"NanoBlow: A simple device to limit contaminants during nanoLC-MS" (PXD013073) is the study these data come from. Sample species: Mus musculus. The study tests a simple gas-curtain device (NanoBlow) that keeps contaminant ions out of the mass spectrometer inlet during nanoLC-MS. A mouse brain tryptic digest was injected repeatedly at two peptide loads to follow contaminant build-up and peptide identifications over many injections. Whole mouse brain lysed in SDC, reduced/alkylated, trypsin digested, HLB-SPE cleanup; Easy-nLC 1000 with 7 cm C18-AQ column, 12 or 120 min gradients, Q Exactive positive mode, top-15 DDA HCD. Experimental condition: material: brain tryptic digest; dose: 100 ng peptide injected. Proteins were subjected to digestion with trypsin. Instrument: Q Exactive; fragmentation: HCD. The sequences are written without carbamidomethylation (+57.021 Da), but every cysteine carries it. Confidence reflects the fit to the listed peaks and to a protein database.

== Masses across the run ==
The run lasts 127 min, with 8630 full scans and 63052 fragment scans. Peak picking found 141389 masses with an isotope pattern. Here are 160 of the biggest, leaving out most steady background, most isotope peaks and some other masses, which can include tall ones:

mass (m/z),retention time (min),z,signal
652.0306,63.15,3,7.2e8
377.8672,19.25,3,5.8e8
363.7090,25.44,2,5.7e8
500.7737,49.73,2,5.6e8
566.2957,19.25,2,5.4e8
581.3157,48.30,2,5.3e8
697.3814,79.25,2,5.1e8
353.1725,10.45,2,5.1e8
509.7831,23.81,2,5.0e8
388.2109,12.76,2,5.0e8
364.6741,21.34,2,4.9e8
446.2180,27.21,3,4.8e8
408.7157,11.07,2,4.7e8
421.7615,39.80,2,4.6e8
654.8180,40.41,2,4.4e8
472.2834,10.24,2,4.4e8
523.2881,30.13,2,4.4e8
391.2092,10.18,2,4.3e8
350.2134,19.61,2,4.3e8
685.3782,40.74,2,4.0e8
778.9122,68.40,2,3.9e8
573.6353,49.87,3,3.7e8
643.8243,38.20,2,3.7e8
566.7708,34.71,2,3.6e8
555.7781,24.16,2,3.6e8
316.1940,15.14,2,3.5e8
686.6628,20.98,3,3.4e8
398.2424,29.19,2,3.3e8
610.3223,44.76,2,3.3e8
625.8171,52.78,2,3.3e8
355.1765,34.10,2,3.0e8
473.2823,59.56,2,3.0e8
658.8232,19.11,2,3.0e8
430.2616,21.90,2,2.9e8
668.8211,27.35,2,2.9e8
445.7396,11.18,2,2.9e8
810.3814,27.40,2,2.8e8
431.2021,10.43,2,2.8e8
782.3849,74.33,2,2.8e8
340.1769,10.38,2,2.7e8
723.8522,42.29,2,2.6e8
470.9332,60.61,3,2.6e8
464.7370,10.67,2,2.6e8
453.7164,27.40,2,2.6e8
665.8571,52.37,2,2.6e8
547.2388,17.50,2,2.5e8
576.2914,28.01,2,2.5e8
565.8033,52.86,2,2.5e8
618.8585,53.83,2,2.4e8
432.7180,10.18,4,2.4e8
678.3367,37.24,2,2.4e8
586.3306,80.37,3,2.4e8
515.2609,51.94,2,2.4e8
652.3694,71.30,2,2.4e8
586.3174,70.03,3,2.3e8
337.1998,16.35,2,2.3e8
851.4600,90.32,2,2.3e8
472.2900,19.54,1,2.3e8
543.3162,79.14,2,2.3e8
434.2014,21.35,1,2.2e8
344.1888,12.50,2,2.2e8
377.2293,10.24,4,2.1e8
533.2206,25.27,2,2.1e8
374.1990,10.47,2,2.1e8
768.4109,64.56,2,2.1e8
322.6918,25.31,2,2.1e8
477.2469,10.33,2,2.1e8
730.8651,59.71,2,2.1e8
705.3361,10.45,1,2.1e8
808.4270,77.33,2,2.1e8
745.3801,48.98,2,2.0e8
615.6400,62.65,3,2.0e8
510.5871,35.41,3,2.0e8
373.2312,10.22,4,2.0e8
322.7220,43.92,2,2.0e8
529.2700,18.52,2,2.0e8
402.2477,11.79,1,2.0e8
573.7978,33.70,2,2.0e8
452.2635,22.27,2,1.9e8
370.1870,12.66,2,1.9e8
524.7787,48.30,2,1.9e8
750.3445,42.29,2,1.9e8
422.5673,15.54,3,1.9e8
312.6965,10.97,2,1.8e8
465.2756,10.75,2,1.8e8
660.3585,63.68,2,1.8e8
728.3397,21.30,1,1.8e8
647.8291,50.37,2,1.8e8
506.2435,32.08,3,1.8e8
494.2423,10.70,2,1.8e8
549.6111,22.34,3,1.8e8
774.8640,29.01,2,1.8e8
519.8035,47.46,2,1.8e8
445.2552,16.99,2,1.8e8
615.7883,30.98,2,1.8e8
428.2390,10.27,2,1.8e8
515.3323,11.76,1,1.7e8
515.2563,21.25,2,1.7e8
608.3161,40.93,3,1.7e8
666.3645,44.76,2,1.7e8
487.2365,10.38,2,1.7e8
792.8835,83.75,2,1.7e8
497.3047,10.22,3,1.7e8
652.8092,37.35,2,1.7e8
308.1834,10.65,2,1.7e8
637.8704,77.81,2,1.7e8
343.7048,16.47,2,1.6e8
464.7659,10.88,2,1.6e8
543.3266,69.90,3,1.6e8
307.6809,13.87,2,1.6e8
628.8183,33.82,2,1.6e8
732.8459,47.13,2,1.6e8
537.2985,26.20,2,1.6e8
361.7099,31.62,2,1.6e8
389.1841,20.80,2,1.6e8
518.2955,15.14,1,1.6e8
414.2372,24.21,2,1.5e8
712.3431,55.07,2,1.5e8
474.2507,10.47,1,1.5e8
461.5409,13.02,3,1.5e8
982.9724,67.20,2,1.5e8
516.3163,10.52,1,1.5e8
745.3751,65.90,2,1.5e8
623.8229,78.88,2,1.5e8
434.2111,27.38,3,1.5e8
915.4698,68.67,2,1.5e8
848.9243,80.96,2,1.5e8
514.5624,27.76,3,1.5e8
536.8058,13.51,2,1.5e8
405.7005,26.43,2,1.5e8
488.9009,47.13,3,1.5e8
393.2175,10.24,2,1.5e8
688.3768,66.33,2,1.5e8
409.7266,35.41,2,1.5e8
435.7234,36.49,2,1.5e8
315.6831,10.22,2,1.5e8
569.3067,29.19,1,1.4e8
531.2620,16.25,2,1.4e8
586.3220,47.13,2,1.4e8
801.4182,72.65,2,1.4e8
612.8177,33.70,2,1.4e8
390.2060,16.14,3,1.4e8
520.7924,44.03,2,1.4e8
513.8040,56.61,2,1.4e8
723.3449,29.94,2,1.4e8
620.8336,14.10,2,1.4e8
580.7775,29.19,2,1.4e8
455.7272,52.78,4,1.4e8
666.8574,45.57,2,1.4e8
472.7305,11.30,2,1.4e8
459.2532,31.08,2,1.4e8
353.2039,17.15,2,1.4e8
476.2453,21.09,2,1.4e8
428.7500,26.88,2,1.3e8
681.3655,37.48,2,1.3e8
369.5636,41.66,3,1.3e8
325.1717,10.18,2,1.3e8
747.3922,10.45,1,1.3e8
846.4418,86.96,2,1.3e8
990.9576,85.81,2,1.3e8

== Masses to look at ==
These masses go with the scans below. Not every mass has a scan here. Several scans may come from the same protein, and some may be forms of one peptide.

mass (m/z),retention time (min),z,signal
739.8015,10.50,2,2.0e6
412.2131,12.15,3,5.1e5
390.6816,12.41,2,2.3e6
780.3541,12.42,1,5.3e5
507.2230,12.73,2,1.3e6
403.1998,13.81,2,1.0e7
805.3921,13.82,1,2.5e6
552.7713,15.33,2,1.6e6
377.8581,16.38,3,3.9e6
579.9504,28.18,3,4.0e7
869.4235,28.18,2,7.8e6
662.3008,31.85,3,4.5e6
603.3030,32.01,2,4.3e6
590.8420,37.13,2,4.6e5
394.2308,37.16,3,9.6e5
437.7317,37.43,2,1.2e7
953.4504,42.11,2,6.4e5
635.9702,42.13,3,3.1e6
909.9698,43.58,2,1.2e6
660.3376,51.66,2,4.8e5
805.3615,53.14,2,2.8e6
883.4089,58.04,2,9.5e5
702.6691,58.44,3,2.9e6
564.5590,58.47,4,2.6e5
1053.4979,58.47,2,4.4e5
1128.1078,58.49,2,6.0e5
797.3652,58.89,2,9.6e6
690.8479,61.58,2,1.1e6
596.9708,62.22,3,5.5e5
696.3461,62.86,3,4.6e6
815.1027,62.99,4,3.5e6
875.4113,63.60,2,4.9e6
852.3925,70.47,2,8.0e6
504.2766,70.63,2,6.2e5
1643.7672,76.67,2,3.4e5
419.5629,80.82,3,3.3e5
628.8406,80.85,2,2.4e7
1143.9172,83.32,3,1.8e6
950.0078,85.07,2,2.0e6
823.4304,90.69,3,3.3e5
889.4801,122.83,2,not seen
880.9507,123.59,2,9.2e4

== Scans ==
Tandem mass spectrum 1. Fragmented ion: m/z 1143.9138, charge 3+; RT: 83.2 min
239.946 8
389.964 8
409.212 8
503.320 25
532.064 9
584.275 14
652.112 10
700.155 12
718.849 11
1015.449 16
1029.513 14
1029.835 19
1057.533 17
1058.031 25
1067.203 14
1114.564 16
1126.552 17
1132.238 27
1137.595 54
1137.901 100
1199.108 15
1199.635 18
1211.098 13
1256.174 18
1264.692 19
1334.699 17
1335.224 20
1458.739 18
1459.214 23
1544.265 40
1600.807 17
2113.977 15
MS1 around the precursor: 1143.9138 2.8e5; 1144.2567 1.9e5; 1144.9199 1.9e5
Sequences that fit: {"QTIGNSCGTIGLIHAVAN[+0.9840]NQDKLEFEDGSVLK": "35%", "QTIGNSCGTIGLIHAVANN[+0.9840]QDKLEFEDGSVLK": "35%", "QTIGNSCGTIGLIHAVANNQ[+0.9840]DKLEFEDGSVLK": "15%"}
The fragments leave the site open.
Assignments (best match): precursor-H2O^3 (1137.901), y29^2 (1544.265), y5 (503.320), y19^2 (1058.031), y25^2 (1335.224), y11 (1264.692), y27^2 (1458.739), y23^2 (1256.174), y22^2 (1199.635), y30^2 (1600.807), b10-NH3 (1015.449), y20^2 (1114.564), b6-NH3 (584.275)

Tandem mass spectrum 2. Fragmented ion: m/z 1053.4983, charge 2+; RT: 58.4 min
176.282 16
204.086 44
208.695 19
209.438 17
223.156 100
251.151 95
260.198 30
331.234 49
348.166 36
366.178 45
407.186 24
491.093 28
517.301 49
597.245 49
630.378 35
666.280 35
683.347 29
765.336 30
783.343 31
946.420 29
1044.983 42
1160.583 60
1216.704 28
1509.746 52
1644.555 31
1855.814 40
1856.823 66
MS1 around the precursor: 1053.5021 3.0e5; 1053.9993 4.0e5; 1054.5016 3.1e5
Sequences that fit: {"HIDCASVYGNETEIGEALK": "99%"}
Assignments: a2 (223.156), b2 (251.151), y17 iso1 (1856.823), y11 (1160.583), y14 (1509.746), y5 (517.301), y3 (331.234), b5 (597.245), b3 (366.178), precursor-NH3^2 (1044.983), y17 (1855.814), b3-H2O (348.166), y6 (630.378), b7 (783.343), b7-H2O (765.336), y2 (260.198), b8 (946.420)

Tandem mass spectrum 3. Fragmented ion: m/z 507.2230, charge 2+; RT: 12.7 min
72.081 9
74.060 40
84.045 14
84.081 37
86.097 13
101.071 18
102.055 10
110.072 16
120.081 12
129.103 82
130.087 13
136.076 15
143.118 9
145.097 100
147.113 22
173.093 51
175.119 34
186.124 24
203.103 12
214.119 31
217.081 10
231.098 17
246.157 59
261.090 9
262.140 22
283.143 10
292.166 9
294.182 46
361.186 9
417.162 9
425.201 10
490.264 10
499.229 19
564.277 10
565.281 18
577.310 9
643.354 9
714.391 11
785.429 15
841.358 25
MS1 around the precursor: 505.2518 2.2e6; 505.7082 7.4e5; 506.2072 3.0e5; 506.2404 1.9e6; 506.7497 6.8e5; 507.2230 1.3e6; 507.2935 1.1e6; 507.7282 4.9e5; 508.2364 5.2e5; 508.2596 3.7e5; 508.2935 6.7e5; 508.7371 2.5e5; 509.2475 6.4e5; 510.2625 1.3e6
Sequences that fit: {"TATDEAYKD": "35%"}
Assignments: a2 (145.097), b2 (173.093), a1 (74.060), imm. K-NH3 (84.081), y7 (841.358), y2 (262.140), imm. Y (136.076), imm. E-H2O (84.045), y3 (425.201), imm. E (102.055), internal ATDE (417.162)

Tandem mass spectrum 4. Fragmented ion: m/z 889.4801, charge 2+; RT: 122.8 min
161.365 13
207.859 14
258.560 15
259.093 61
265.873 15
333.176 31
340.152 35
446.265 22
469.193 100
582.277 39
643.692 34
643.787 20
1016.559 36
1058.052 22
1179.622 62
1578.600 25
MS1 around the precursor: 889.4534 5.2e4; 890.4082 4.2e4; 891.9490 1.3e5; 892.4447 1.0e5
Sequences that fit: {"QVEELYQSLLELGEK": "90%"}
Assignments: b4-NH3 (469.193), y10 (1179.622), internal EE (259.093), b5-NH3 (582.277), y9 (1016.559), b3-NH3 (340.152), y3 (333.176), y4 (446.265)

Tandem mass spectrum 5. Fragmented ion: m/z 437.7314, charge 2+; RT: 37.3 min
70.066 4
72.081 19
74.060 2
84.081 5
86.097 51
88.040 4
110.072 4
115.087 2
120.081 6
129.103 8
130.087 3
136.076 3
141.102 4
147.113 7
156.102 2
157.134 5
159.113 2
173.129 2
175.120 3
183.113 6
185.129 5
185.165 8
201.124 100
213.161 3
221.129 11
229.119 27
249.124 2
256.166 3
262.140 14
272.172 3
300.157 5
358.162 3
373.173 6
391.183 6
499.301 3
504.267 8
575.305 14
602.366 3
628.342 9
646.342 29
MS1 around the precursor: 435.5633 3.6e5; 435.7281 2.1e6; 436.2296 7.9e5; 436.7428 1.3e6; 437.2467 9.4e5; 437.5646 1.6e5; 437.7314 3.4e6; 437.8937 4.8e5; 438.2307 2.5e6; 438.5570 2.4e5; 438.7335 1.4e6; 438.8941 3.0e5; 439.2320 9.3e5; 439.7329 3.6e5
Sequences that fit: {"DLAALEDK": "99%"}
Assignments: a2 (201.124), imm. L/I (86.097), y6 (646.342), b2 (229.119), y2 (262.140), y5 (575.305), y1-H2O (129.103), y4 (504.267), y1 (147.113), y3 (391.183), y3-H2O (373.173), imm. K-NH3 (84.081), b3 (300.157), internal LA-CO (157.134), internal LA (185.129), a1 (88.040), y1-NH3 (130.087), internal LAA (256.166), internal LED (358.162)

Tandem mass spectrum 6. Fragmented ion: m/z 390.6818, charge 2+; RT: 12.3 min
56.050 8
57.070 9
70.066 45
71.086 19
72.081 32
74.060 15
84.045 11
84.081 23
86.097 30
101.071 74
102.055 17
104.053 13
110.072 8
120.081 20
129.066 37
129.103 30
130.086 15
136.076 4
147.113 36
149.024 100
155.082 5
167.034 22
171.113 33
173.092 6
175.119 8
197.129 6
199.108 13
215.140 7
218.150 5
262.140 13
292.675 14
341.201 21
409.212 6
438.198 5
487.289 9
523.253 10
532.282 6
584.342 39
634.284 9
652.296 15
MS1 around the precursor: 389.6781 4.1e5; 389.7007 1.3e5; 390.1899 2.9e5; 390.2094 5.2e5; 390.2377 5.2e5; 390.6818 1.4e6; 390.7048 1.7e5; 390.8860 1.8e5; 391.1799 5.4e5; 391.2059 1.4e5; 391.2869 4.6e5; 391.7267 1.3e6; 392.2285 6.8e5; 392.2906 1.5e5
Sequences that fit: {"GAENFDK": "99%"}
Assignments: a2 (101.071), b2 (129.066), y1 (147.113), y1-H2O (129.103), imm. K-NH3 (84.081), imm. F (120.081), imm. E (102.055), y1-NH3 (130.086), y5 (652.296), y2 (262.140), imm. E-H2O (84.045), y4 (523.253), y5-H2O (634.284), y3 (409.212)

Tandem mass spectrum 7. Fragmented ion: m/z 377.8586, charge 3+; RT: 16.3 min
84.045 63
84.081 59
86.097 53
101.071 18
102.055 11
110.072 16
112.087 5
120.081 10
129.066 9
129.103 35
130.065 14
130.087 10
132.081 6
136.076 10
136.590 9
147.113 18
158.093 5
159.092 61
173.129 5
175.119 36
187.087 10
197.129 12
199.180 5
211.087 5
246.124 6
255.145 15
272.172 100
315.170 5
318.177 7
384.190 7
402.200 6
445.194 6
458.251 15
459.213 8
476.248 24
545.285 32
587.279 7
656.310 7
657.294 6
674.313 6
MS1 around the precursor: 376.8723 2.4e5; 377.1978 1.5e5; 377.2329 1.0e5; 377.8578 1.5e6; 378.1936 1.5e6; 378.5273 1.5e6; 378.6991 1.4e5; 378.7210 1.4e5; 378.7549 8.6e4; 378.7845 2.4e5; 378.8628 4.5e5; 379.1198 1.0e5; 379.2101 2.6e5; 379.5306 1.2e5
Sequences that fit: {"KGESGQSWPR": "99%"}
Assignments: y2 (272.172), imm. E-H2O (84.045), imm. W (159.092), imm. K-NH3 (84.081), y1 (175.119), y4 (545.285), imm. Q (101.071), y2-NH3 (255.145), y3 (458.251), imm. E (102.055), y2^2 (136.590), b6 (587.279), b4-H2O (384.190), b4 (402.200), b7 (674.313), b3 (315.170), y1-NH3 (158.093), imm. R-NH3 (112.087)

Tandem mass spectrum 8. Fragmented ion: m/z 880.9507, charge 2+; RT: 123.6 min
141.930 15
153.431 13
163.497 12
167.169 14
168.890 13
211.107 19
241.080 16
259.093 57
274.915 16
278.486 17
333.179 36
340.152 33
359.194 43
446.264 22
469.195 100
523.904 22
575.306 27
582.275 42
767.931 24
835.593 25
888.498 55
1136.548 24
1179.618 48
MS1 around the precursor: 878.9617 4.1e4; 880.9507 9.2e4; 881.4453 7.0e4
Relative to scan 4, the neutral mass is about 17.06 Da lighter. Recurring here: that scan's y3, y4 and y10.
Sequences that fit: {"[-17.0265]-QVEELYQSLLELGEK": "99%"}
Assignments: b4 (469.195), internal EE (259.093), y8 (888.498), y10 (1179.618), b5 (582.275), y3 (333.179), b3 (340.152), y5 (575.306), y4 (446.264), b2 (211.107)

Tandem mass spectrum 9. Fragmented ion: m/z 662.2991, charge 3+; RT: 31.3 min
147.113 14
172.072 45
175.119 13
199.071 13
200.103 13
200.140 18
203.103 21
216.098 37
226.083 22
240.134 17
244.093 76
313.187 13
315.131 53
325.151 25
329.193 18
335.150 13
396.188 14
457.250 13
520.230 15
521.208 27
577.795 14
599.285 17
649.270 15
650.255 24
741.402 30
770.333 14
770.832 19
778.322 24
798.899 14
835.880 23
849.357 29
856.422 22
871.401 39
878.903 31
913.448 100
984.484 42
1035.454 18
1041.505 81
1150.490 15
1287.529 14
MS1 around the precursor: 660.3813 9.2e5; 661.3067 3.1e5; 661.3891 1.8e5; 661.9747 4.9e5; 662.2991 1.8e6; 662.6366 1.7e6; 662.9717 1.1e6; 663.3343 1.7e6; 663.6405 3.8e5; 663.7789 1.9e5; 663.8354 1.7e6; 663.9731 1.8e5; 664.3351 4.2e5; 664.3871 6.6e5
Sequences that fit: {"NEAIQAAHDSVAQ[+0.9840]EGQCR": "65%", "NEAIQAAHDSVAQEGQ[+0.9840]CR": "30%"}
The fragments leave the site open.
Assignments (best match): b2 (244.093), b3 (315.131), y16^2 (871.401), a2 (216.098), y7 (849.357), y6 (778.322), y15^2 (835.880), b2-H2O (226.083), y14-NH3^2 (770.832), y9 (1035.454), y5 (649.270), y10 (1150.490), y4 (520.230), y14-H2O^2 (770.333), y11 (1287.529), internal QA (200.103), y1 (175.119), y2 (335.150), internal AIQ (313.187)

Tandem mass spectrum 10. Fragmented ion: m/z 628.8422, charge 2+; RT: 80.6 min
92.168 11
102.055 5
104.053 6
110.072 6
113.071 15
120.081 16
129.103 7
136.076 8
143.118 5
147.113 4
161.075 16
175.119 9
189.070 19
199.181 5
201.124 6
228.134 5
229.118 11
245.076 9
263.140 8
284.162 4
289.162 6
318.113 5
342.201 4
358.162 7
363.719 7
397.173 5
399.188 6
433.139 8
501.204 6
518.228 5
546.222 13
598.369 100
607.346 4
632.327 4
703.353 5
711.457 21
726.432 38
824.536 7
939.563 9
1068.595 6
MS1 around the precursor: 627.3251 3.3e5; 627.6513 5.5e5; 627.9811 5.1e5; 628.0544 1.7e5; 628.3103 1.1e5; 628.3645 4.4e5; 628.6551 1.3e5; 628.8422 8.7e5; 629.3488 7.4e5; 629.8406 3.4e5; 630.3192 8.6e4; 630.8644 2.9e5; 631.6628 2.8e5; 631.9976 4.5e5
Sequences that fit: {"GMEDLIPLVNR": "99%"}
Assignments: y5 (598.369), y6 (711.457), b2 (189.070), a2 (161.075), b5 (546.222), internal DL (229.118), y1 (175.119), y8 (939.563), internal ED (245.076), b4 (433.139), internal EDL (358.162), y7 (824.536), internal DL-CO (201.124), y2 (289.162), imm. M (104.053), b3 (318.113), a5 (518.228), imm. E (102.055), internal DLI (342.201)

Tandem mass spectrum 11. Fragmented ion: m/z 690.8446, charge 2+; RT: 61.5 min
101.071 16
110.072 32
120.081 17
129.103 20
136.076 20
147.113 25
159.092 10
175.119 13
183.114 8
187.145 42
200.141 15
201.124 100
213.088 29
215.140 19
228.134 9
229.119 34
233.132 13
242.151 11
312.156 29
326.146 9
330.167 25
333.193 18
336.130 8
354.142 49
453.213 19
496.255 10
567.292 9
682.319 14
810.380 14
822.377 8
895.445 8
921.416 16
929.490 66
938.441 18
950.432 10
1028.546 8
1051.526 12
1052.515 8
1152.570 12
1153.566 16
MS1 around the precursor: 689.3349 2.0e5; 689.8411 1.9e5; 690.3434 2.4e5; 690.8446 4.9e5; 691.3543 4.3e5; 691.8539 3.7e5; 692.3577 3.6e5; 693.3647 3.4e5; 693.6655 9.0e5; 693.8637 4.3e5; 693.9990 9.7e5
Sequences that fit: {"DITLQQDAYWK": "99%"}
Assignments: a2 (201.124), internal IT-CO (187.145), b2 (229.119), b3-H2O (312.156), b3 (330.167), y1 (147.113), imm. Y (136.076), y1-H2O (129.103), internal IT (215.140), y7 (938.441), y2 (333.193), y9 iso1 (1153.566), imm. Q (101.071), y7-NH3 (921.416), y5 (682.319), y6 (810.380), y8 (1051.526), y9 (1152.570), internal LQ (242.151), imm. W (159.092), y3 (496.255), y4 (567.292)

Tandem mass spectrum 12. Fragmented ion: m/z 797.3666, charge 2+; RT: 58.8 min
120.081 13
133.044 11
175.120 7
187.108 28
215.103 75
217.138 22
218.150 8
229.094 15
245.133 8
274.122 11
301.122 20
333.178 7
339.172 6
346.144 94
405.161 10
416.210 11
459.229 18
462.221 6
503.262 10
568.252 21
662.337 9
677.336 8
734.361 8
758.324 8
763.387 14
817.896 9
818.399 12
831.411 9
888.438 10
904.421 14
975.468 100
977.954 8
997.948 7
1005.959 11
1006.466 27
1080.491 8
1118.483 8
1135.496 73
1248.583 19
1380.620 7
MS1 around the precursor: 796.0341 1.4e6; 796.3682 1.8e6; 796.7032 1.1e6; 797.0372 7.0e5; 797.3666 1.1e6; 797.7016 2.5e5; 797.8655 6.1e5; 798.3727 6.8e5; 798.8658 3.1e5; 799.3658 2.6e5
Sequences that fit: {"DVMICPDTSLEDAK": "99%"}
Assignments: y9 (975.468), b3 (346.144), b2 (215.103), y10 (1135.496), a2 (187.108), internal MI-CO (217.138), y10^2 (568.252), y11 (1248.583), b4 (459.229), y7 (763.387), imm. C(cam) (133.044), internal IC (274.122), internal MIC (405.161), y6 (662.337), internal MI (245.133), y2 (218.150), y3 (333.178), y4 (462.221)

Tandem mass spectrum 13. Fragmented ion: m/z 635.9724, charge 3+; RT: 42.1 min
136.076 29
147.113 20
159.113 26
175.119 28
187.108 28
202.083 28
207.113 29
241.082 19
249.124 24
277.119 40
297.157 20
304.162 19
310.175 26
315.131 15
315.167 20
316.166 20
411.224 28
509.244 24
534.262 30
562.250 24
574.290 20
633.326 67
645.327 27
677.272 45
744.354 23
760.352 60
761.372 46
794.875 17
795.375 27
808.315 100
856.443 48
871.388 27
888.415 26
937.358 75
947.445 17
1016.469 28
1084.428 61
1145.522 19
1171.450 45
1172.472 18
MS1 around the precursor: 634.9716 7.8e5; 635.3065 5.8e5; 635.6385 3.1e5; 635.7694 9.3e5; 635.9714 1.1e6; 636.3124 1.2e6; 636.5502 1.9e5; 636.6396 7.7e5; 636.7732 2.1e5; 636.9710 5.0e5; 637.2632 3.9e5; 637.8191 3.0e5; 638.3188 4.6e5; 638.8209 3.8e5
Sequences that fit: {"KEEFVQEGAQDAYTYK": "99%"}
Assignments: b5 (633.326), y6 (760.352), b6 (761.372), b4 (534.262), imm. Y (136.076), y9 (1016.469), y3 (411.224), y5 (645.327), y7-NH3 (871.388), y7 (888.415), y2 (310.175), b6-NH3 (744.354), y4 (574.290), y1 (147.113), y10 (1145.522), b8 (947.445), internal QEG (315.131)

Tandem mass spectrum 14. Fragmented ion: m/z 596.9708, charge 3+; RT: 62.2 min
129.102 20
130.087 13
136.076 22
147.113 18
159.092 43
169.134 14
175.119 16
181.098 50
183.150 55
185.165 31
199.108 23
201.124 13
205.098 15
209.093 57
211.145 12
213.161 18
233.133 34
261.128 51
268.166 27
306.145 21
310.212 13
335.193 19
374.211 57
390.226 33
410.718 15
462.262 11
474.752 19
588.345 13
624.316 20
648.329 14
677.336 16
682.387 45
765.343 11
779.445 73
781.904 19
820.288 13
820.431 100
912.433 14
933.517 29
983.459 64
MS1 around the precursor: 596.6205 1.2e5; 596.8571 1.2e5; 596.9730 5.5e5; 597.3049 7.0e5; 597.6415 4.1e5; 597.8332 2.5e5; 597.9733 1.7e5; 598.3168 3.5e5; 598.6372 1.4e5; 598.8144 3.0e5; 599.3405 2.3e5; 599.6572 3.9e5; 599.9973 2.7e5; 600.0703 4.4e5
Sequences that fit: {"EPPLGASGDWPPHLSTK": "90%"}
Assignments: y7 (779.445), b2-H2O (209.093), y6 (682.387), y7^2 (390.226), internal PLG (268.166), a2 (199.108), b3-H2O (306.145), y1-H2O (129.102), y3 (335.193), y8-NH3^2 (474.752), y15^2 (781.904), y1 (147.113), y12^2 (648.329), y1-NH3 (130.087)

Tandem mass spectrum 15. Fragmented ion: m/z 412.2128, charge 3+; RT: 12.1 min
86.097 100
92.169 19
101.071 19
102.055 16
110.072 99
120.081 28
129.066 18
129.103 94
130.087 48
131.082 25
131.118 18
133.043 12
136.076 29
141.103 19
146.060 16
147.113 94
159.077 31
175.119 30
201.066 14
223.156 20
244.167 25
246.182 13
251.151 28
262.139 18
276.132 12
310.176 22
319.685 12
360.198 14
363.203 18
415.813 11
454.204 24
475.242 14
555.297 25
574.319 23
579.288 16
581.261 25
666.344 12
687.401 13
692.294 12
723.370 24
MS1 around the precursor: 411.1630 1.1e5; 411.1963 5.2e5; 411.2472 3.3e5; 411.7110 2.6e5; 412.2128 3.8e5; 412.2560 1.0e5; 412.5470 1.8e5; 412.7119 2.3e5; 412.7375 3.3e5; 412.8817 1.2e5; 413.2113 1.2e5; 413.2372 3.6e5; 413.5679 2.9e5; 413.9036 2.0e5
Sequences that fit: {"ASHASPADTHLK": "90%"}
Assignments: imm. L/I (86.097), imm. H (110.072), y1-H2O (129.103), y1 (147.113), y1-NH3 (130.087), b2 (159.077), a2 (131.082), b5 (454.204), b6^2 (276.132), y6-H2O (666.344)

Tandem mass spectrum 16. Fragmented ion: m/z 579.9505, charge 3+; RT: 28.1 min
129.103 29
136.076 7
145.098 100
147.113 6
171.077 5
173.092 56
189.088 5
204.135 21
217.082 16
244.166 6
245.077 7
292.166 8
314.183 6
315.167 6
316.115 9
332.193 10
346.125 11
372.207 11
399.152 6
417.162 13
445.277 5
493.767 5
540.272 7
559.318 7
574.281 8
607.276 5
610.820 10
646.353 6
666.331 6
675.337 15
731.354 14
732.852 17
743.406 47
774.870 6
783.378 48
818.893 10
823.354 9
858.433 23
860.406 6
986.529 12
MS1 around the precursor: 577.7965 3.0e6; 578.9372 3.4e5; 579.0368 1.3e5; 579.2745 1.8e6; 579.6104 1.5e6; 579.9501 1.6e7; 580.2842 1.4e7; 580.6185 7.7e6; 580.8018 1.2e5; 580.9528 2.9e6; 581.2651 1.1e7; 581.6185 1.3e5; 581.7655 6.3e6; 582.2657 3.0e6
Sequences that fit: {"TATDEAYKDPSNLQGK": "99%"}
Assignments: a2 (145.098), b2 (173.092), y14^2 (783.378), y7 (743.406), y1-H2O (129.103), y8 (858.433), y2 (204.135), y13^2 (732.852), internal TD (217.082), y12^2 (675.337), internal ATDE (417.162), y9 (986.529), y7^2 (372.207), internal TDE (346.125), y15^2 (818.893), y3 (332.193), y11^2 (610.820), internal DEA (316.115), internal YK (292.166), y5 (559.318), imm. Y (136.076), internal DE (245.077), y3-NH3 (315.167), y6 (646.353), y1 (147.113), y14-NH3^2 (774.870), y3-H2O (314.183), y12-H2O^2 (666.331), internal TD-CO (189.088), y4 (445.277), y9^2 (493.767)

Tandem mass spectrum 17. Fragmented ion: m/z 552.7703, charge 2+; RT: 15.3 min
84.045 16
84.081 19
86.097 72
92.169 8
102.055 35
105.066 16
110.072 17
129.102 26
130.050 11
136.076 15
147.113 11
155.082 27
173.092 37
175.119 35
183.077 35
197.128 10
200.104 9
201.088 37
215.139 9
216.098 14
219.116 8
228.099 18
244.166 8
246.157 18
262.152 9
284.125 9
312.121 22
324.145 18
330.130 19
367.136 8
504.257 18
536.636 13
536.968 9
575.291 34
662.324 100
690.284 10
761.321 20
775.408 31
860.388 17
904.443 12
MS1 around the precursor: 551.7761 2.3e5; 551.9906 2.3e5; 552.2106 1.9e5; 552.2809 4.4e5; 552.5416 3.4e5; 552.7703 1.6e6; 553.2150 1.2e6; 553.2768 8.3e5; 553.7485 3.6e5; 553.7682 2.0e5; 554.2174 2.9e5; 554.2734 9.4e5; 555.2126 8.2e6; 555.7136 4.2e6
Sequences that fit: {"EAELSANQSR": "99%"}
Assignments: y6 (662.324), imm. L/I (86.097), b2 (201.088), a2 (173.092), y1 (175.119), a1 (102.055), b2-H2O (183.077), y5 (575.291), y7 (775.408), b3-H2O (312.121), b3 (330.130), y4 (504.257), imm. E-H2O (84.045), internal QS (216.098), y8 (904.443), y2 (262.152)

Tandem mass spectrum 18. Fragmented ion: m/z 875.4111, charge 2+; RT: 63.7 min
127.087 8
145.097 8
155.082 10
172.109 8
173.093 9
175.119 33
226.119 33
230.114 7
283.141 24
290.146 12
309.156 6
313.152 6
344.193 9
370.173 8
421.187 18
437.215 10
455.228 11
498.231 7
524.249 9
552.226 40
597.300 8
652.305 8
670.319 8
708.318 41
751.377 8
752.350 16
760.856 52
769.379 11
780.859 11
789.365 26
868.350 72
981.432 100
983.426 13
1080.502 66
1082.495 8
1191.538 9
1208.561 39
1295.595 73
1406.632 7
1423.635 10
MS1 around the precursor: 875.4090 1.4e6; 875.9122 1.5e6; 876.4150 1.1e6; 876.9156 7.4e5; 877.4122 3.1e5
Sequences that fit: {"TAGPQSQVLCGVMMDR": "99%"}
Assignments: y8 (981.432), y11 (1295.595), y7 (868.350), y9 (1080.502), y13^2 (760.856), y6 (708.318), y4 (552.226), y10 (1208.561), y1 (175.119), internal PQ (226.119), y14^2 (789.365), internal GPQ (283.141), y3 (421.187), y2 (290.146), y14-NH3^2 (780.859), b8 (769.379), b5 (455.228), b5-H2O (437.215), b2-H2O (155.082), b2 (173.093), b6-H2O (524.249), y10-NH3 (1191.538), b7-H2O (652.305), internal GPQS (370.173), b11-NH3 (1082.495), b7 (670.319), b8-H2O (751.377), a2 (145.097), b3 (230.114), y12-NH3 (1406.632), internal PQS (313.152), b4-H2O (309.156)

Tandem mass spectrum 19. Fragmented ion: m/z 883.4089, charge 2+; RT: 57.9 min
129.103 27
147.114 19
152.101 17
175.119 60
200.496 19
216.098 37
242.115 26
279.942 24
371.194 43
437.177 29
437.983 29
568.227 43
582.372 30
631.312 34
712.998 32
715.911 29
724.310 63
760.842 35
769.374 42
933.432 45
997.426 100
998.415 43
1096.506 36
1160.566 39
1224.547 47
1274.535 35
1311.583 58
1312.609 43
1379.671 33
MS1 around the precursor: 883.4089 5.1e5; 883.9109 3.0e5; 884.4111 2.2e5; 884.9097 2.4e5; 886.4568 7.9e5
Relative to scan 18, the neutral mass is about 16.00 Da heavier. Recurring here: scan 18's b8 and y1. Moved by the same mass: that scan's y3 to 437.177, y4 to 568.227, y6 to 724.310, y8 to 997.426, y9 to 1096.506.
Sequences that fit: {"TAGPQSQVLCGVMM[+15.9949]DR": "85%", "TAGPQSQVLCGVM[+15.9949]MDR": "15%"}
The fragments leave the site open.
Assignments (best match): y8 (997.426), y6 (724.310), y1 (175.119), y11 (1311.583), y10 (1224.547), y8-CH4SO (933.432), b13-NH3 (1312.609), y4 (568.227), b8 (769.374), internal QS (216.098), y9 (1096.506), y3 (437.177)

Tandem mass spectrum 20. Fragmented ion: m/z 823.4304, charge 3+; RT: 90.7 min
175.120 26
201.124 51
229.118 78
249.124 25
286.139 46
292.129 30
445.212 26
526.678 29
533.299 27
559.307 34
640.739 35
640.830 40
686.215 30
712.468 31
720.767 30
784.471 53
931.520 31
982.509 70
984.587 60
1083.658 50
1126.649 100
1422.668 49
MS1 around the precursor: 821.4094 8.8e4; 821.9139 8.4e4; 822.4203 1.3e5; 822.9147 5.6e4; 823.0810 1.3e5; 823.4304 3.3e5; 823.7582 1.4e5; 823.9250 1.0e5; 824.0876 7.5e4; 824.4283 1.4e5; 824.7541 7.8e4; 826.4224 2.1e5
Sequences that fit: unknown

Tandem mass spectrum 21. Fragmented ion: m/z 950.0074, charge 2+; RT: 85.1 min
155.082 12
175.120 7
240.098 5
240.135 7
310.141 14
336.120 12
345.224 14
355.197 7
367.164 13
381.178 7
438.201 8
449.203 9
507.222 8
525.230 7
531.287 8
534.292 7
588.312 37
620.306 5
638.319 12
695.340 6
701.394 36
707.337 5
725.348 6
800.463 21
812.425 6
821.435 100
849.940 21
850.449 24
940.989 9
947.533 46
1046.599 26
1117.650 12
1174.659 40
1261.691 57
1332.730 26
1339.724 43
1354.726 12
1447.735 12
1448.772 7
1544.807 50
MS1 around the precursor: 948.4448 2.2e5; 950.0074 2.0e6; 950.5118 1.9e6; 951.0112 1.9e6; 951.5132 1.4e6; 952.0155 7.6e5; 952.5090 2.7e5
Sequences that fit: {"LSGPPDASGAVFVLGGEGLR": "99%"}
Assignments: y17^2 (821.435), y13 (1261.691), y16 (1544.807), y9 (947.533), y12 (1174.659), y6 (588.312), y7 (701.394), y14 (1332.730), y10 (1046.599), y18^2 iso1 (850.449), y18^2 (849.940), y8 (800.463), internal PPD (310.141), y3 (345.224), internal GPPD (367.164), b7 (638.319), internal GP (155.082), precursor-H2O^2 (940.989), y5 (531.287), b4 (355.197), y1 (175.120), b3-H2O (240.135), internal PPDASG (525.230), internal PPDA (381.178), b8 (725.348), y17-H2O^2 (812.425), b8-H2O (707.337), b7-H2O (620.306)

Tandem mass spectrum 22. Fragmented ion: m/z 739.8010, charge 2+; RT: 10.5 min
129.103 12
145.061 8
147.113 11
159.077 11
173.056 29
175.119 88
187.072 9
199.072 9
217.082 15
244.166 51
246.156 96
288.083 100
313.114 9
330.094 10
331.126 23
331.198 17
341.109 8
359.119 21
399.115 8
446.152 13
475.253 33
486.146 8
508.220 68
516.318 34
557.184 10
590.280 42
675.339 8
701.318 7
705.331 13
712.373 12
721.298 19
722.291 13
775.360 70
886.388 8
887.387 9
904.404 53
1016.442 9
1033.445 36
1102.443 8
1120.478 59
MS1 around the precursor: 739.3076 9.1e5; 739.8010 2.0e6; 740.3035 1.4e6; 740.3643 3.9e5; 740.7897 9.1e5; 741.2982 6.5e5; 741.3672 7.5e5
Sequences that fit: {"GDDASEEGQN[+0.9840]GSSPK": "99%"}
Assignments: b3 (288.083), y8 (775.360), y10-H2O^2 (508.220), y11 (1120.478), y9 (904.404), y2 (244.166), y6 (590.280), y10 (1033.445), y5 (475.253), b2 (173.056), a4 (331.126), b4 (359.119), y3 (331.198), internal SE (217.082), b5 (446.152), y1-H2O (129.103), internal AS (159.077), y1 (147.113), b6-H2O (557.184), internal SE-H2O (199.072), internal DA (187.072), a2 (145.061), b4-H2O (341.109), y9-H2O (886.388), y7-NH3 (701.318)

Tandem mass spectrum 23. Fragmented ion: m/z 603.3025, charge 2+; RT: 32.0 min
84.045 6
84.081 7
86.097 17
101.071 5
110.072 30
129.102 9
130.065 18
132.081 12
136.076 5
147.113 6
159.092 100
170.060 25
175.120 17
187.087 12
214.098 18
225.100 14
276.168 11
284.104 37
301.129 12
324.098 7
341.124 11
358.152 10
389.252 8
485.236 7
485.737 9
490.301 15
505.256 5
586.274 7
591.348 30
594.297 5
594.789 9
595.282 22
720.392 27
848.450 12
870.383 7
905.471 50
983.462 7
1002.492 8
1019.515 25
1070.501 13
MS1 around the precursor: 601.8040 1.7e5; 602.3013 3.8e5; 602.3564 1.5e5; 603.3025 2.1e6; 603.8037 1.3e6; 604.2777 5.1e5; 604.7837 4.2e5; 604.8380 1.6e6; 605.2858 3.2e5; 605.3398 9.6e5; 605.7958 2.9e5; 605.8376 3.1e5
Sequences that fit: {"WNGQETTLTR": "99%"}
Assignments: imm. W (159.092), y8 (905.471), b2-NH3 (284.104), y5 (591.348), y6 (720.392), y9 (1019.515), y1 (175.120), imm. L/I (86.097), y4 (490.301), b2 (301.129), y7 (848.450), y2 (276.168), b3-NH3 (341.124), b3 (358.152), precursor-NH3^2 (594.789), y9-NH3 (1002.492), y3 (389.252), imm. E-H2O (84.045), precursor-H2O^2 (594.297), imm. Q (101.071)

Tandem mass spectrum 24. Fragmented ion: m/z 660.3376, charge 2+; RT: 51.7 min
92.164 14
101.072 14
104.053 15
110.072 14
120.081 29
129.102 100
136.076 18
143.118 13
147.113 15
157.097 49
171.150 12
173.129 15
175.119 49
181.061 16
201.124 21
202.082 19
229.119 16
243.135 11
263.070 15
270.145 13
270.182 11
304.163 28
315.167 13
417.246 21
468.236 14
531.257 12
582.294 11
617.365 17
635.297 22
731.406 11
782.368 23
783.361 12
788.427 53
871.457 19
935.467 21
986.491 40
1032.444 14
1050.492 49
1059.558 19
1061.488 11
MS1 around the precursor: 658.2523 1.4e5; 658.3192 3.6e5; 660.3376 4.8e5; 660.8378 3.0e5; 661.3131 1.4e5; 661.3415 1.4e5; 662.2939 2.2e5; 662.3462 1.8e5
Sequences that fit: {"GVIDM[+15.9949]GNSLIER": "99%"}
Assignments: a2 (129.102), y7 (788.427), b2 (157.097), y9 (1050.492), y1 (175.119), y9-CH4SO (986.491), y2 (304.163), y8 (935.467), internal SL (201.124), y3 (417.246), internal NS (202.082), y5 (617.365), internal ID (229.119), internal SL-CO (173.129), imm. M (104.053), internal DM[+15.9949] (263.070), y8^2 (468.236), internal NSL (315.167), b3 (270.182), y6 (731.406), y10^2 (582.294), internal IE (243.135)

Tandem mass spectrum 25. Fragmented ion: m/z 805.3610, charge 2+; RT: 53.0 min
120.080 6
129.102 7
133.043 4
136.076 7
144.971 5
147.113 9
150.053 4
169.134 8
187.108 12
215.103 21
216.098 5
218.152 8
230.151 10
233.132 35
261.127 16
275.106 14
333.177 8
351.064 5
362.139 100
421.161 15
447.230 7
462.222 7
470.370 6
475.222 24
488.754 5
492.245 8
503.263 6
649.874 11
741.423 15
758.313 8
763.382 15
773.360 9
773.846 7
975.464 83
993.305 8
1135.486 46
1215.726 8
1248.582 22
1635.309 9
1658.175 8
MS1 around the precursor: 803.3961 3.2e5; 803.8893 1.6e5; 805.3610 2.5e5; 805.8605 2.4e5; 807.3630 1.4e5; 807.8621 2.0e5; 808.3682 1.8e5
Compared with scan 12, the neutral mass is about 15.99 Da heavier. Shared peaks include scan 12's b2, y2, y3, y4, y7, y9, y10 and y11. Moved by the same mass: scan 12's b3 to 362.139, b4 to 475.222.
Sequences that fit: {"DVM[+15.9949]ICPDTSLEDAK": "99%"}
Assignments: b3 (362.139), y9 (975.464), y10 (1135.486), internal M[+15.9949]I-CO (233.132), b4 (475.222), y11 (1248.582), b2 (215.103), internal M[+15.9949]I (261.127), internal M[+15.9949]IC (421.161), y7 (763.382), a2 (187.108), precursor-CH4SO^2 (773.360), y1 (147.113), y2 (218.152), y3 (333.177), y1-H2O (129.102), y4 (462.222), a4 (447.230), imm. C(cam) (133.043)

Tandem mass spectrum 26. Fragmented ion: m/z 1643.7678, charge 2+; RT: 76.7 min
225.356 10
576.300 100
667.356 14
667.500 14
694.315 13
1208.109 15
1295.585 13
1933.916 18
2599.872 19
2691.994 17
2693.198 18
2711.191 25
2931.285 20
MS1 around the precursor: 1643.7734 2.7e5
Sequences that fit: {"FPTSTYDLSGPEGPGPFEASQSAESAVPASSSK with an M+1 precursor": "60%"}
Assignments: y6 (576.300), y20 (1933.916), b27-NH3 (2693.198), b12 (1295.585)

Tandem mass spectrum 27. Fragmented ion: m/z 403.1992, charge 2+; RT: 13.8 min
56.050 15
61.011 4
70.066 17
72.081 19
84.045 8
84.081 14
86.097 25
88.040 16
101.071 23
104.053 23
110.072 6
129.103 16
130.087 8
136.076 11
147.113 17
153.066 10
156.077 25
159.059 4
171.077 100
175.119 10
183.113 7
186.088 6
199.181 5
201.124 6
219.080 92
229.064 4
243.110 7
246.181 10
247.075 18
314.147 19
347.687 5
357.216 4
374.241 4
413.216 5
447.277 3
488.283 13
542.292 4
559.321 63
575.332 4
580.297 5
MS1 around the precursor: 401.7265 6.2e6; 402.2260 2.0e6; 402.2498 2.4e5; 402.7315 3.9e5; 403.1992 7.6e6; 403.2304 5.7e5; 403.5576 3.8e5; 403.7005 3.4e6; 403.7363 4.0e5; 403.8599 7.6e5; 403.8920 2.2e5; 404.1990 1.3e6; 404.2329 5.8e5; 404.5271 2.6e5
Sequences that fit: {"DMANQVK": "99%"}
Assignments: a2 (219.080), y5 (559.321), imm. Q (101.071), imm. M (104.053), internal ANQ (314.147), imm. V (72.081), b2 (247.075), y1 (147.113), y1-H2O (129.103), a1 (88.040), imm. K-NH3 (84.081), y4 (488.283), y2 (246.181), y1-NH3 (130.087), imm. Q-NH3 (84.045), internal NQ (243.110), internal AN (186.088), internal ANQV (413.216), b2-H2O (229.064), y5-NH3 (542.292), y3-NH3 (357.216), y3 (374.241)

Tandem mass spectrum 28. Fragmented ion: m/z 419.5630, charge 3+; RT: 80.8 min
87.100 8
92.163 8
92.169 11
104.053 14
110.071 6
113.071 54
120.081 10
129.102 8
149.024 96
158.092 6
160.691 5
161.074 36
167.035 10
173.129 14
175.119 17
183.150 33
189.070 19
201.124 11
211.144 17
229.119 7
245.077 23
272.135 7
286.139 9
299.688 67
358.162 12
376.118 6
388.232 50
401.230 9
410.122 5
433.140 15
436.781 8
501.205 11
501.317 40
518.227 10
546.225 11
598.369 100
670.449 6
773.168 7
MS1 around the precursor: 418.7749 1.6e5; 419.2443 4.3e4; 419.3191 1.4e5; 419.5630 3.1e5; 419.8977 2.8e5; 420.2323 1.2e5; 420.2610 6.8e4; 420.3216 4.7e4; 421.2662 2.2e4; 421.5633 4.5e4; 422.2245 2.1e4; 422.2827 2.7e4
Same neutral mass as scan 10, in a different charge state and at about the same time. Recurring here: scan 10's b2, b4, b5, y1 and y5.
Sequences that fit: {"GMEDLIPLVNR": "99%"}
Assignments: y5 (598.369), y5^2 (299.688), y3 (388.232), y4 (501.317), a2 (161.074), internal IP-CO (183.150), internal ED (245.077), b2 (189.070), y1 (175.119), internal IP (211.144), b4 (433.140), imm. M (104.053), internal EDL (358.162), b5 (546.225), internal DL-CO (201.124), a5 (518.227), y2-NH3 (272.135), internal DL (229.119), internal MED (376.118), y1-NH3 (158.092)

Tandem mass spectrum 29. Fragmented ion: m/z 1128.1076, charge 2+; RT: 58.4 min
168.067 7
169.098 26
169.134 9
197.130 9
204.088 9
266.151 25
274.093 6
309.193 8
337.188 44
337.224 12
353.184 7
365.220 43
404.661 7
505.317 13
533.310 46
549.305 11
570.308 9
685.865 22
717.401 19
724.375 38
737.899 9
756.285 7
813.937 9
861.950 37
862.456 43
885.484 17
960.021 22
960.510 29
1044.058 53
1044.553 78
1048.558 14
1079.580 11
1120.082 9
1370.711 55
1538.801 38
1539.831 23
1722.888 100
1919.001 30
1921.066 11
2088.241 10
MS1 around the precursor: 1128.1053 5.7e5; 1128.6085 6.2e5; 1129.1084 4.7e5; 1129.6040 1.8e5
Sequences that fit: {"PAPAPVPSPAPPQPVQPGPPGGSR": "90%"}
Assignments: y18 (1722.888), y22^2 iso1 (1044.553), y14 (1370.711), y22^2 (1044.058), b6 (533.310), b4 (337.188), internal PAPV (365.220), y18^2 iso1 (862.456), y8 (724.375), y16 (1538.801), y18^2 (861.950), y20 (1919.001), b2 (169.098), b3 (266.151), y14^2 (685.865), y20^2 (960.021), b8 (717.401), b10 (885.484), y11 (1048.558), a6 (505.317), internal PAPVPS (549.305), b12 (1079.580), internal PV (197.130), y6 (570.308), internal PV-CO (169.134), a4 (309.193), internal PSPA (353.184)

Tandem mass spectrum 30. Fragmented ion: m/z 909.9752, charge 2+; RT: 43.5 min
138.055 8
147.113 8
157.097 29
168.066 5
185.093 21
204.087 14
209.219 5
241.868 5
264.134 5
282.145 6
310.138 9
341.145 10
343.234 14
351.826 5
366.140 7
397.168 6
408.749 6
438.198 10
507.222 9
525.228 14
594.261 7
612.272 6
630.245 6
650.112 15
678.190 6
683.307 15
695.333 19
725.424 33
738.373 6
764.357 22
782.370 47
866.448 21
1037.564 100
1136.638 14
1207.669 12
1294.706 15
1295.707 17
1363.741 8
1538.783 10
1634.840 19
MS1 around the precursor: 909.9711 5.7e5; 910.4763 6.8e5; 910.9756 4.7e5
Sequences that fit: {"SPPDQSAVPNTPPSTPVK": "99%"}
Assignments: y10 (1037.564), b8 (782.370), y7 (725.424), a2 (157.097), b8-H2O (764.357), y17^2 (866.448), b2 (185.093), y16 (1634.840), y13 iso1 (1295.707), b7 (683.307), y13 (1294.706), y11 (1136.638), y3 (343.234), b5 (525.228), y12 (1207.669), internal PPDQ (438.198), internal PDQ (341.145), internal PPD (310.138), b5-H2O (507.222), y1 (147.113), b6-H2O (594.261), b4 (397.168), b6 (612.272), b3 (282.145), b3-H2O (264.134)

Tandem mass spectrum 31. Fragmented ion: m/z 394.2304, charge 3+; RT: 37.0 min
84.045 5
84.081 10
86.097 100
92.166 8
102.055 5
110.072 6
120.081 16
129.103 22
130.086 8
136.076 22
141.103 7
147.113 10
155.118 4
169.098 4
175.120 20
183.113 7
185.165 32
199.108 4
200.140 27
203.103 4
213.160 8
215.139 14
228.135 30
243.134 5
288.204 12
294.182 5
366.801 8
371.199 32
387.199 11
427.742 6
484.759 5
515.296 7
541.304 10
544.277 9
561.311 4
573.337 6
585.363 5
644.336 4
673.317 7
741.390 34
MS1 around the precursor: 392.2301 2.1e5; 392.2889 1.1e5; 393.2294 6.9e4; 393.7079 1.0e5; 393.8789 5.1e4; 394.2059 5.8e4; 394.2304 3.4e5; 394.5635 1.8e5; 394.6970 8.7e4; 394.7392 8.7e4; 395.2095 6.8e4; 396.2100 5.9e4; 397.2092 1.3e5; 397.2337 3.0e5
Sequences that fit: {"VLNLPEKPDR": "99%"}
Assignments: imm. L/I (86.097), y6 (741.390), y6^2 (371.199), a2 (185.165), internal LN (228.135), internal LN-CO (200.140), y1 (175.120), y3 (387.199), imm. K-NH3 (84.081), y9^2 (541.304), b2 (213.160), y4 (515.296), y7^2 (427.742), y8^2 (484.759), imm. E (102.055), imm. E-H2O (84.045), y5 (644.336)

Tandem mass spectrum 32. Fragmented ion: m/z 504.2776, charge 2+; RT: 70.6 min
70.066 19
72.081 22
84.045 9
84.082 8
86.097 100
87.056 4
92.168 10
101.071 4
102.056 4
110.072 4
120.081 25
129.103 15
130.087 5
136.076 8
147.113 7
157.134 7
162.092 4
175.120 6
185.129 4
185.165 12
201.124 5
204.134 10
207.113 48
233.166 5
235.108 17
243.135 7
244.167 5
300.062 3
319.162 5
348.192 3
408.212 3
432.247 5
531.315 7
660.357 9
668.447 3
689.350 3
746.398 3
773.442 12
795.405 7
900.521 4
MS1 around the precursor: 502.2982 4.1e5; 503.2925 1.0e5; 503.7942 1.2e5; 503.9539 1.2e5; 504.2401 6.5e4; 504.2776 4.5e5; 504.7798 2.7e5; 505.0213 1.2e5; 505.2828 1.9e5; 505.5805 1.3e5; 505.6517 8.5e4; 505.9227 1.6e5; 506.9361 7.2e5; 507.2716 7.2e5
Sequences that fit: {"SFLEVLDGK": "99%"}
Assignments: imm. L/I (86.097), a2 (207.113), imm. F (120.081), imm. V (72.081), b2 (235.108), y1-H2O (129.103), y7 (773.442), y2 (204.134), imm. E-H2O (84.045), y6 (660.357), imm. K-NH3 (84.082), y1 (147.113), internal LE (243.135), y5 (531.315), y4 (432.247), y1-NH3 (130.087), y3 (319.162), imm. E (102.056), b3 (348.192)

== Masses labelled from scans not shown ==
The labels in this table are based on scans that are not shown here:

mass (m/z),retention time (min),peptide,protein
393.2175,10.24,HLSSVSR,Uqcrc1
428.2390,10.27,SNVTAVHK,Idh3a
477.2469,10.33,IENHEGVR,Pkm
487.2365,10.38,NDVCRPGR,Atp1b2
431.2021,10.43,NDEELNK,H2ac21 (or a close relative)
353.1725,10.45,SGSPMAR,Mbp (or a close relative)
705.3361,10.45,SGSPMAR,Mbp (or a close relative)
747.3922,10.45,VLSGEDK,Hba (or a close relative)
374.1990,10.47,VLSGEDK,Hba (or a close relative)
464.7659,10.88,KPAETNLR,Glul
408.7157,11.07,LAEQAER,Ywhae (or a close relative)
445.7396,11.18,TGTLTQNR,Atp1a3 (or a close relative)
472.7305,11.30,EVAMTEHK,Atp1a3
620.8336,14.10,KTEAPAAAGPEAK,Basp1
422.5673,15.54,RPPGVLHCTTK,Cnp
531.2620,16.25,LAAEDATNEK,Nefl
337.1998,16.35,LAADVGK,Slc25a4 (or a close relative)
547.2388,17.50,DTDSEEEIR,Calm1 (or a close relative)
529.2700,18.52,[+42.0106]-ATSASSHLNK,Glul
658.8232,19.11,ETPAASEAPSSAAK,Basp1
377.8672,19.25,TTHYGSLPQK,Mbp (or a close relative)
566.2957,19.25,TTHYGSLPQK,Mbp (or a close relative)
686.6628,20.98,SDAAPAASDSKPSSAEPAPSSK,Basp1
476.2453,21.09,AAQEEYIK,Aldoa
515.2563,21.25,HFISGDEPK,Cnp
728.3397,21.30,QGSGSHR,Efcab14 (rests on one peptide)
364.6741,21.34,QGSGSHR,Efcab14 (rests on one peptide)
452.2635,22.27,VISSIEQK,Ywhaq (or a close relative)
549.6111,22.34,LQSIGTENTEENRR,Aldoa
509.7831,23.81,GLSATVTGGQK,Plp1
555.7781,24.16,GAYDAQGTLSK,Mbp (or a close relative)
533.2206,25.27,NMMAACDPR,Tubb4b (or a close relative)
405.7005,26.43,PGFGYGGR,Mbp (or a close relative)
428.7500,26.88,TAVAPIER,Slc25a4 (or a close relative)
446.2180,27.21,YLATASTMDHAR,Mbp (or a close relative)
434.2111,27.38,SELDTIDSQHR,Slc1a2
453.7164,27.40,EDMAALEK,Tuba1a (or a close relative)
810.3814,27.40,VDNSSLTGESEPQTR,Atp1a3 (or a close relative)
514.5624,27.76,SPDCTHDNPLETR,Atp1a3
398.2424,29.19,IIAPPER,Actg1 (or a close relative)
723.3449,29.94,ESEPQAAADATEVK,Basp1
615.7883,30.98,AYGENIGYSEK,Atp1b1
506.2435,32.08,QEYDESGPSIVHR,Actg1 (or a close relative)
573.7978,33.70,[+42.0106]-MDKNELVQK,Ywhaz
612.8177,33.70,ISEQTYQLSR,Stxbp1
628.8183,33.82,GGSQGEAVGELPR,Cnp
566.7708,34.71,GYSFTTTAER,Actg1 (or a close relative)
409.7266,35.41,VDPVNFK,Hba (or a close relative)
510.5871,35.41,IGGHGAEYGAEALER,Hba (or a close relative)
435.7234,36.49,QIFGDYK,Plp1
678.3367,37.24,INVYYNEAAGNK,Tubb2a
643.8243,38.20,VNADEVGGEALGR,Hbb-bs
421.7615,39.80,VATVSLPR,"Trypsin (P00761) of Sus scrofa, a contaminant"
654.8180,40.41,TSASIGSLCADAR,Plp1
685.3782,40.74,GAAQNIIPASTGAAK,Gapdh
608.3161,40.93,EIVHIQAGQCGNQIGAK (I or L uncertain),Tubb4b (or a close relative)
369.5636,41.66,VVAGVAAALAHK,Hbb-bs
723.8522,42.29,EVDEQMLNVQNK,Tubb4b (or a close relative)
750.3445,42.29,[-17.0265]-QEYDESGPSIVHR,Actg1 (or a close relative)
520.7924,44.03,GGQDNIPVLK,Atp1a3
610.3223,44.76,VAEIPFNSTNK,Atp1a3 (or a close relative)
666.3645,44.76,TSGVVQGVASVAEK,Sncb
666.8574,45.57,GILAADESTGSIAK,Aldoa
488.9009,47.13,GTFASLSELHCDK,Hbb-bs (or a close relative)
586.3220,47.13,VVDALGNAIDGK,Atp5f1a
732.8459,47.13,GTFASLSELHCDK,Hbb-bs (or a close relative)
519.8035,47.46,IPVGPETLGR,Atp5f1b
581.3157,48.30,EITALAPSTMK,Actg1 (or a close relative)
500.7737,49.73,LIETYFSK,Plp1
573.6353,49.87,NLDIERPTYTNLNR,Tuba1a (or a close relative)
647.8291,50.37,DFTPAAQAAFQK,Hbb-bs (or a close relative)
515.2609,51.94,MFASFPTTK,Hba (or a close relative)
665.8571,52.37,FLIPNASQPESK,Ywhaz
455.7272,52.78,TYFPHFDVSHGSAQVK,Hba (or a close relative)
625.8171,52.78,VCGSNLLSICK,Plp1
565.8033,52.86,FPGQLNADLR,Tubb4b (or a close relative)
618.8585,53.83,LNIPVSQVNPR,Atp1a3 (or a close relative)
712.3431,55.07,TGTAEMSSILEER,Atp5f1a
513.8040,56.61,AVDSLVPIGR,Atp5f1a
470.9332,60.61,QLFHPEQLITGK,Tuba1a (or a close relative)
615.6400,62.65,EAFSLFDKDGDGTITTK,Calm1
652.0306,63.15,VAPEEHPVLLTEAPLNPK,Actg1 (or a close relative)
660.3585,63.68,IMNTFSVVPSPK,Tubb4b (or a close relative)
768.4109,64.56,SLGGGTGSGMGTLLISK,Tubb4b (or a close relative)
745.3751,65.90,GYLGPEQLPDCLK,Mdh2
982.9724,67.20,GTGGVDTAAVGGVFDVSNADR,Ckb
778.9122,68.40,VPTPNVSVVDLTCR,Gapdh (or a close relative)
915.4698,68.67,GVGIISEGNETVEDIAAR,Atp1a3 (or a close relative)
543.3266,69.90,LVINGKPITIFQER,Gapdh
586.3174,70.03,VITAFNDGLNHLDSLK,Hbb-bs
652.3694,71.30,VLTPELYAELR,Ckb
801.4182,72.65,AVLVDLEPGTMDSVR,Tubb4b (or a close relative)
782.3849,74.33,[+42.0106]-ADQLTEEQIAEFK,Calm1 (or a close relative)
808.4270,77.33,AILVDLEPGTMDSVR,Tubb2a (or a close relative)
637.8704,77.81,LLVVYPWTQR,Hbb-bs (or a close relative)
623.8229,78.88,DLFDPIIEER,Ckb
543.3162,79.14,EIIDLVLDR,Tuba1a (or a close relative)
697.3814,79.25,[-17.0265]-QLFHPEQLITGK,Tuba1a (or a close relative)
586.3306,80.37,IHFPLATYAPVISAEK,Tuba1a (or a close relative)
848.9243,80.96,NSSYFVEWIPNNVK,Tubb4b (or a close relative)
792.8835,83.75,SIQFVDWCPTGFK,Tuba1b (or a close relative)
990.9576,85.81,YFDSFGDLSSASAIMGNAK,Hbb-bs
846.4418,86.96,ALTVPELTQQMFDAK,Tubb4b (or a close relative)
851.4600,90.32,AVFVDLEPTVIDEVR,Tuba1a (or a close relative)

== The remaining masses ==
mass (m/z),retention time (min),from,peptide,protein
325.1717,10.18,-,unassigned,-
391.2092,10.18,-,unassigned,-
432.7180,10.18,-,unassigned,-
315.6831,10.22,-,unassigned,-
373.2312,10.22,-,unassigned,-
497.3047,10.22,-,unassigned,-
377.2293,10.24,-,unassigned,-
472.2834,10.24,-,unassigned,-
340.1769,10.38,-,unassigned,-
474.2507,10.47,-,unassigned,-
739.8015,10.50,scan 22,GDDASEEGQN[+0.9840]GSSPK,Add1
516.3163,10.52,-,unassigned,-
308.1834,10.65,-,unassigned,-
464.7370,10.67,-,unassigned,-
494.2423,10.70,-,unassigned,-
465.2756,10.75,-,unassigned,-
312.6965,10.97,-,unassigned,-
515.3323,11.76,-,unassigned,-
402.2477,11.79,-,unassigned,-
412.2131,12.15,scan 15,ASHASPADTHLK,Homer2
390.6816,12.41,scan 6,GAENFDK,Prkca
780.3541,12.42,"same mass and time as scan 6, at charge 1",GAENFDK,Prkca
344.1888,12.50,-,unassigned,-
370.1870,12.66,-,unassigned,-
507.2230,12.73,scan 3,TATDEAYKD (only a guess),"Sptan1, if the peptide is right"
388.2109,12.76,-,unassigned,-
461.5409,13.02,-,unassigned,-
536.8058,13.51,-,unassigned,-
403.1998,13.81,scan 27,DMANQVK,Park7
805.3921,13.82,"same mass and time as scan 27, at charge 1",DMANQVK,Park7
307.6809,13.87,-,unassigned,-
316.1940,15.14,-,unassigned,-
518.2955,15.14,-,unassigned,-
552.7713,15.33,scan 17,EAELSANQSR,Sptan1
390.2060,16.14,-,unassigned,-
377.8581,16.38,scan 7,KGESGQSWPR,Ptges3
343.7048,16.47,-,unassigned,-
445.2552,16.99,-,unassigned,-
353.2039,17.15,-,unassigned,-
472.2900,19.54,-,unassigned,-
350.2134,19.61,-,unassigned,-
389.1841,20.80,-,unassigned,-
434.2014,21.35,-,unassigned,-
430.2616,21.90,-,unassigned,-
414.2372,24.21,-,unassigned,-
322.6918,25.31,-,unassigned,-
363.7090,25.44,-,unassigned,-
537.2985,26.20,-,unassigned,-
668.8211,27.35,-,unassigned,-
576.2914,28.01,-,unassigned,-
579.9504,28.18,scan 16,TATDEAYKDPSNLQGK,Sptan1
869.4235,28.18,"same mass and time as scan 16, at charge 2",TATDEAYKDPSNLQGK,Sptan1
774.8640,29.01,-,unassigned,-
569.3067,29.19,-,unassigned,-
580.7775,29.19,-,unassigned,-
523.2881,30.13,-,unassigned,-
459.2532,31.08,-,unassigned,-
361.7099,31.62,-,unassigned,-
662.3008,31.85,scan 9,NEAIQAAHDSVAQ[+0.9840]EGQCR (site uncertain),Uchl1
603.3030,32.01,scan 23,WNGQETTLTR,Fabp3
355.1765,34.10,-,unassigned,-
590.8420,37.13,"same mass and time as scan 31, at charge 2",VLNLPEKPDR,Kbtbd11
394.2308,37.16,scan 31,VLNLPEKPDR,Kbtbd11
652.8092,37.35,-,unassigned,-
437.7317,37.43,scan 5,DLAALEDK,Sptan1
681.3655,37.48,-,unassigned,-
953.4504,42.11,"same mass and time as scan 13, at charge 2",KEEFVQEGAQDAYTYK,Slc17a6
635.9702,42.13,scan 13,KEEFVQEGAQDAYTYK,Slc17a6
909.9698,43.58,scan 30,SPPDQSAVPNTPPSTPVK,Add1
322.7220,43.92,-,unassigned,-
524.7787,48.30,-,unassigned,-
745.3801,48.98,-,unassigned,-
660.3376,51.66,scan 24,GVIDM[+15.9949]GNSLIER,Sptan1
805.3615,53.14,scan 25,DVM[+15.9949]ICPDTSLEDAK,Park7
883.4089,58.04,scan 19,TAGPQSQVLCGVMM[+15.9949]DR (site uncertain),Add1
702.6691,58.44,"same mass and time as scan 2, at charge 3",HIDCASVYGNETEIGEALK,Akr1a1
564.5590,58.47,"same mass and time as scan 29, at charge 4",PAPAPVPSPAPPQPVQPGPPGGSR,Rph3a
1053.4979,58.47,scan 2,HIDCASVYGNETEIGEALK,Akr1a1
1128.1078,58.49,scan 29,PAPAPVPSPAPPQPVQPGPPGGSR,Rph3a
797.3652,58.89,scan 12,DVMICPDTSLEDAK,Park7
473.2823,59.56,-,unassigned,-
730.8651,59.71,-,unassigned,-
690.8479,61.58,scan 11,DITLQQDAYWK,Map1a
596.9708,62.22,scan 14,EPPLGASGDWPPHLSTK,Map1a
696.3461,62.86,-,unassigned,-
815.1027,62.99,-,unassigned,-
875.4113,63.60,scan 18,TAGPQSQVLCGVMMDR,Add1
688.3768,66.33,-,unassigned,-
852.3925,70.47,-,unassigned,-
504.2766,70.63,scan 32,SFLEVLDGK,Homer2
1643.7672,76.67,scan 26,FPTSTYDLSGPEGPGPFEASQSAESAVPASSSK with an M+1 precursor (uncertain),"Map1a, if the peptide is right"
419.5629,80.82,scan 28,GMEDLIPLVNR,Dnm1
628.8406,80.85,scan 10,GMEDLIPLVNR,Dnm1
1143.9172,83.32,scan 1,QTIGNSCGTIGLIHAVAN[+0.9840]NQDKLEFEDGSVLK (site uncertain),Uchl1
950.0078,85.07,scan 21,LSGPPDASGAVFVLGGEGLR,Pdxp
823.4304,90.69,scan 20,unassigned,-
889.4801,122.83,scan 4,QVEELYQSLLELGEK,Sptan1
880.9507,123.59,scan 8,[-17.0265]-QVEELYQSLLELGEK,Sptan1

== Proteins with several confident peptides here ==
- Scans 1 and 9: 2 peptides of Ubiquitin carboxyl-terminal hydrolase isozyme L1 (Uchl1, Q9R0P9). These scans cover residues 84-115 and 136-153 of its 223 residues.
- Scans 4, 5, 8, 16, 17 and 24: 5 peptides of Spectrin alpha chain, non-erythrocytic 1 (Sptan1, P16546). These scans cover residues 303-310, 595-610, 618-627, 1068-1082 and 1608-1619 of its 2472 residues. Scan 3 may belong here too.
- Scans 11 and 14: 2 peptides of Microtubule-associated protein 1A (Map1a, Q9QYR6). These scans cover residues 1660-1670 and 1958-1974 of its 2776 residues. Scan 26 may belong here too.
- Scans 12, 25 and 27: 2 peptides of Parkinson disease protein 7 homolog (Park7, Q99LX0). These scans cover residues 49-62 and 176-182 of its 189 residues.
- Scans 15 and 32: 2 peptides of Homer protein homolog 2 (Homer2, Q9QWW1). These scans cover residues 152-163 and 328-336 of its 354 residues.
- Scans 18, 19, 22 and 30: 3 peptides of Alpha-adducin (Add1, Q9QYC0). These scans cover residues 453-467, 516-531 and 600-617 of its 735 residues.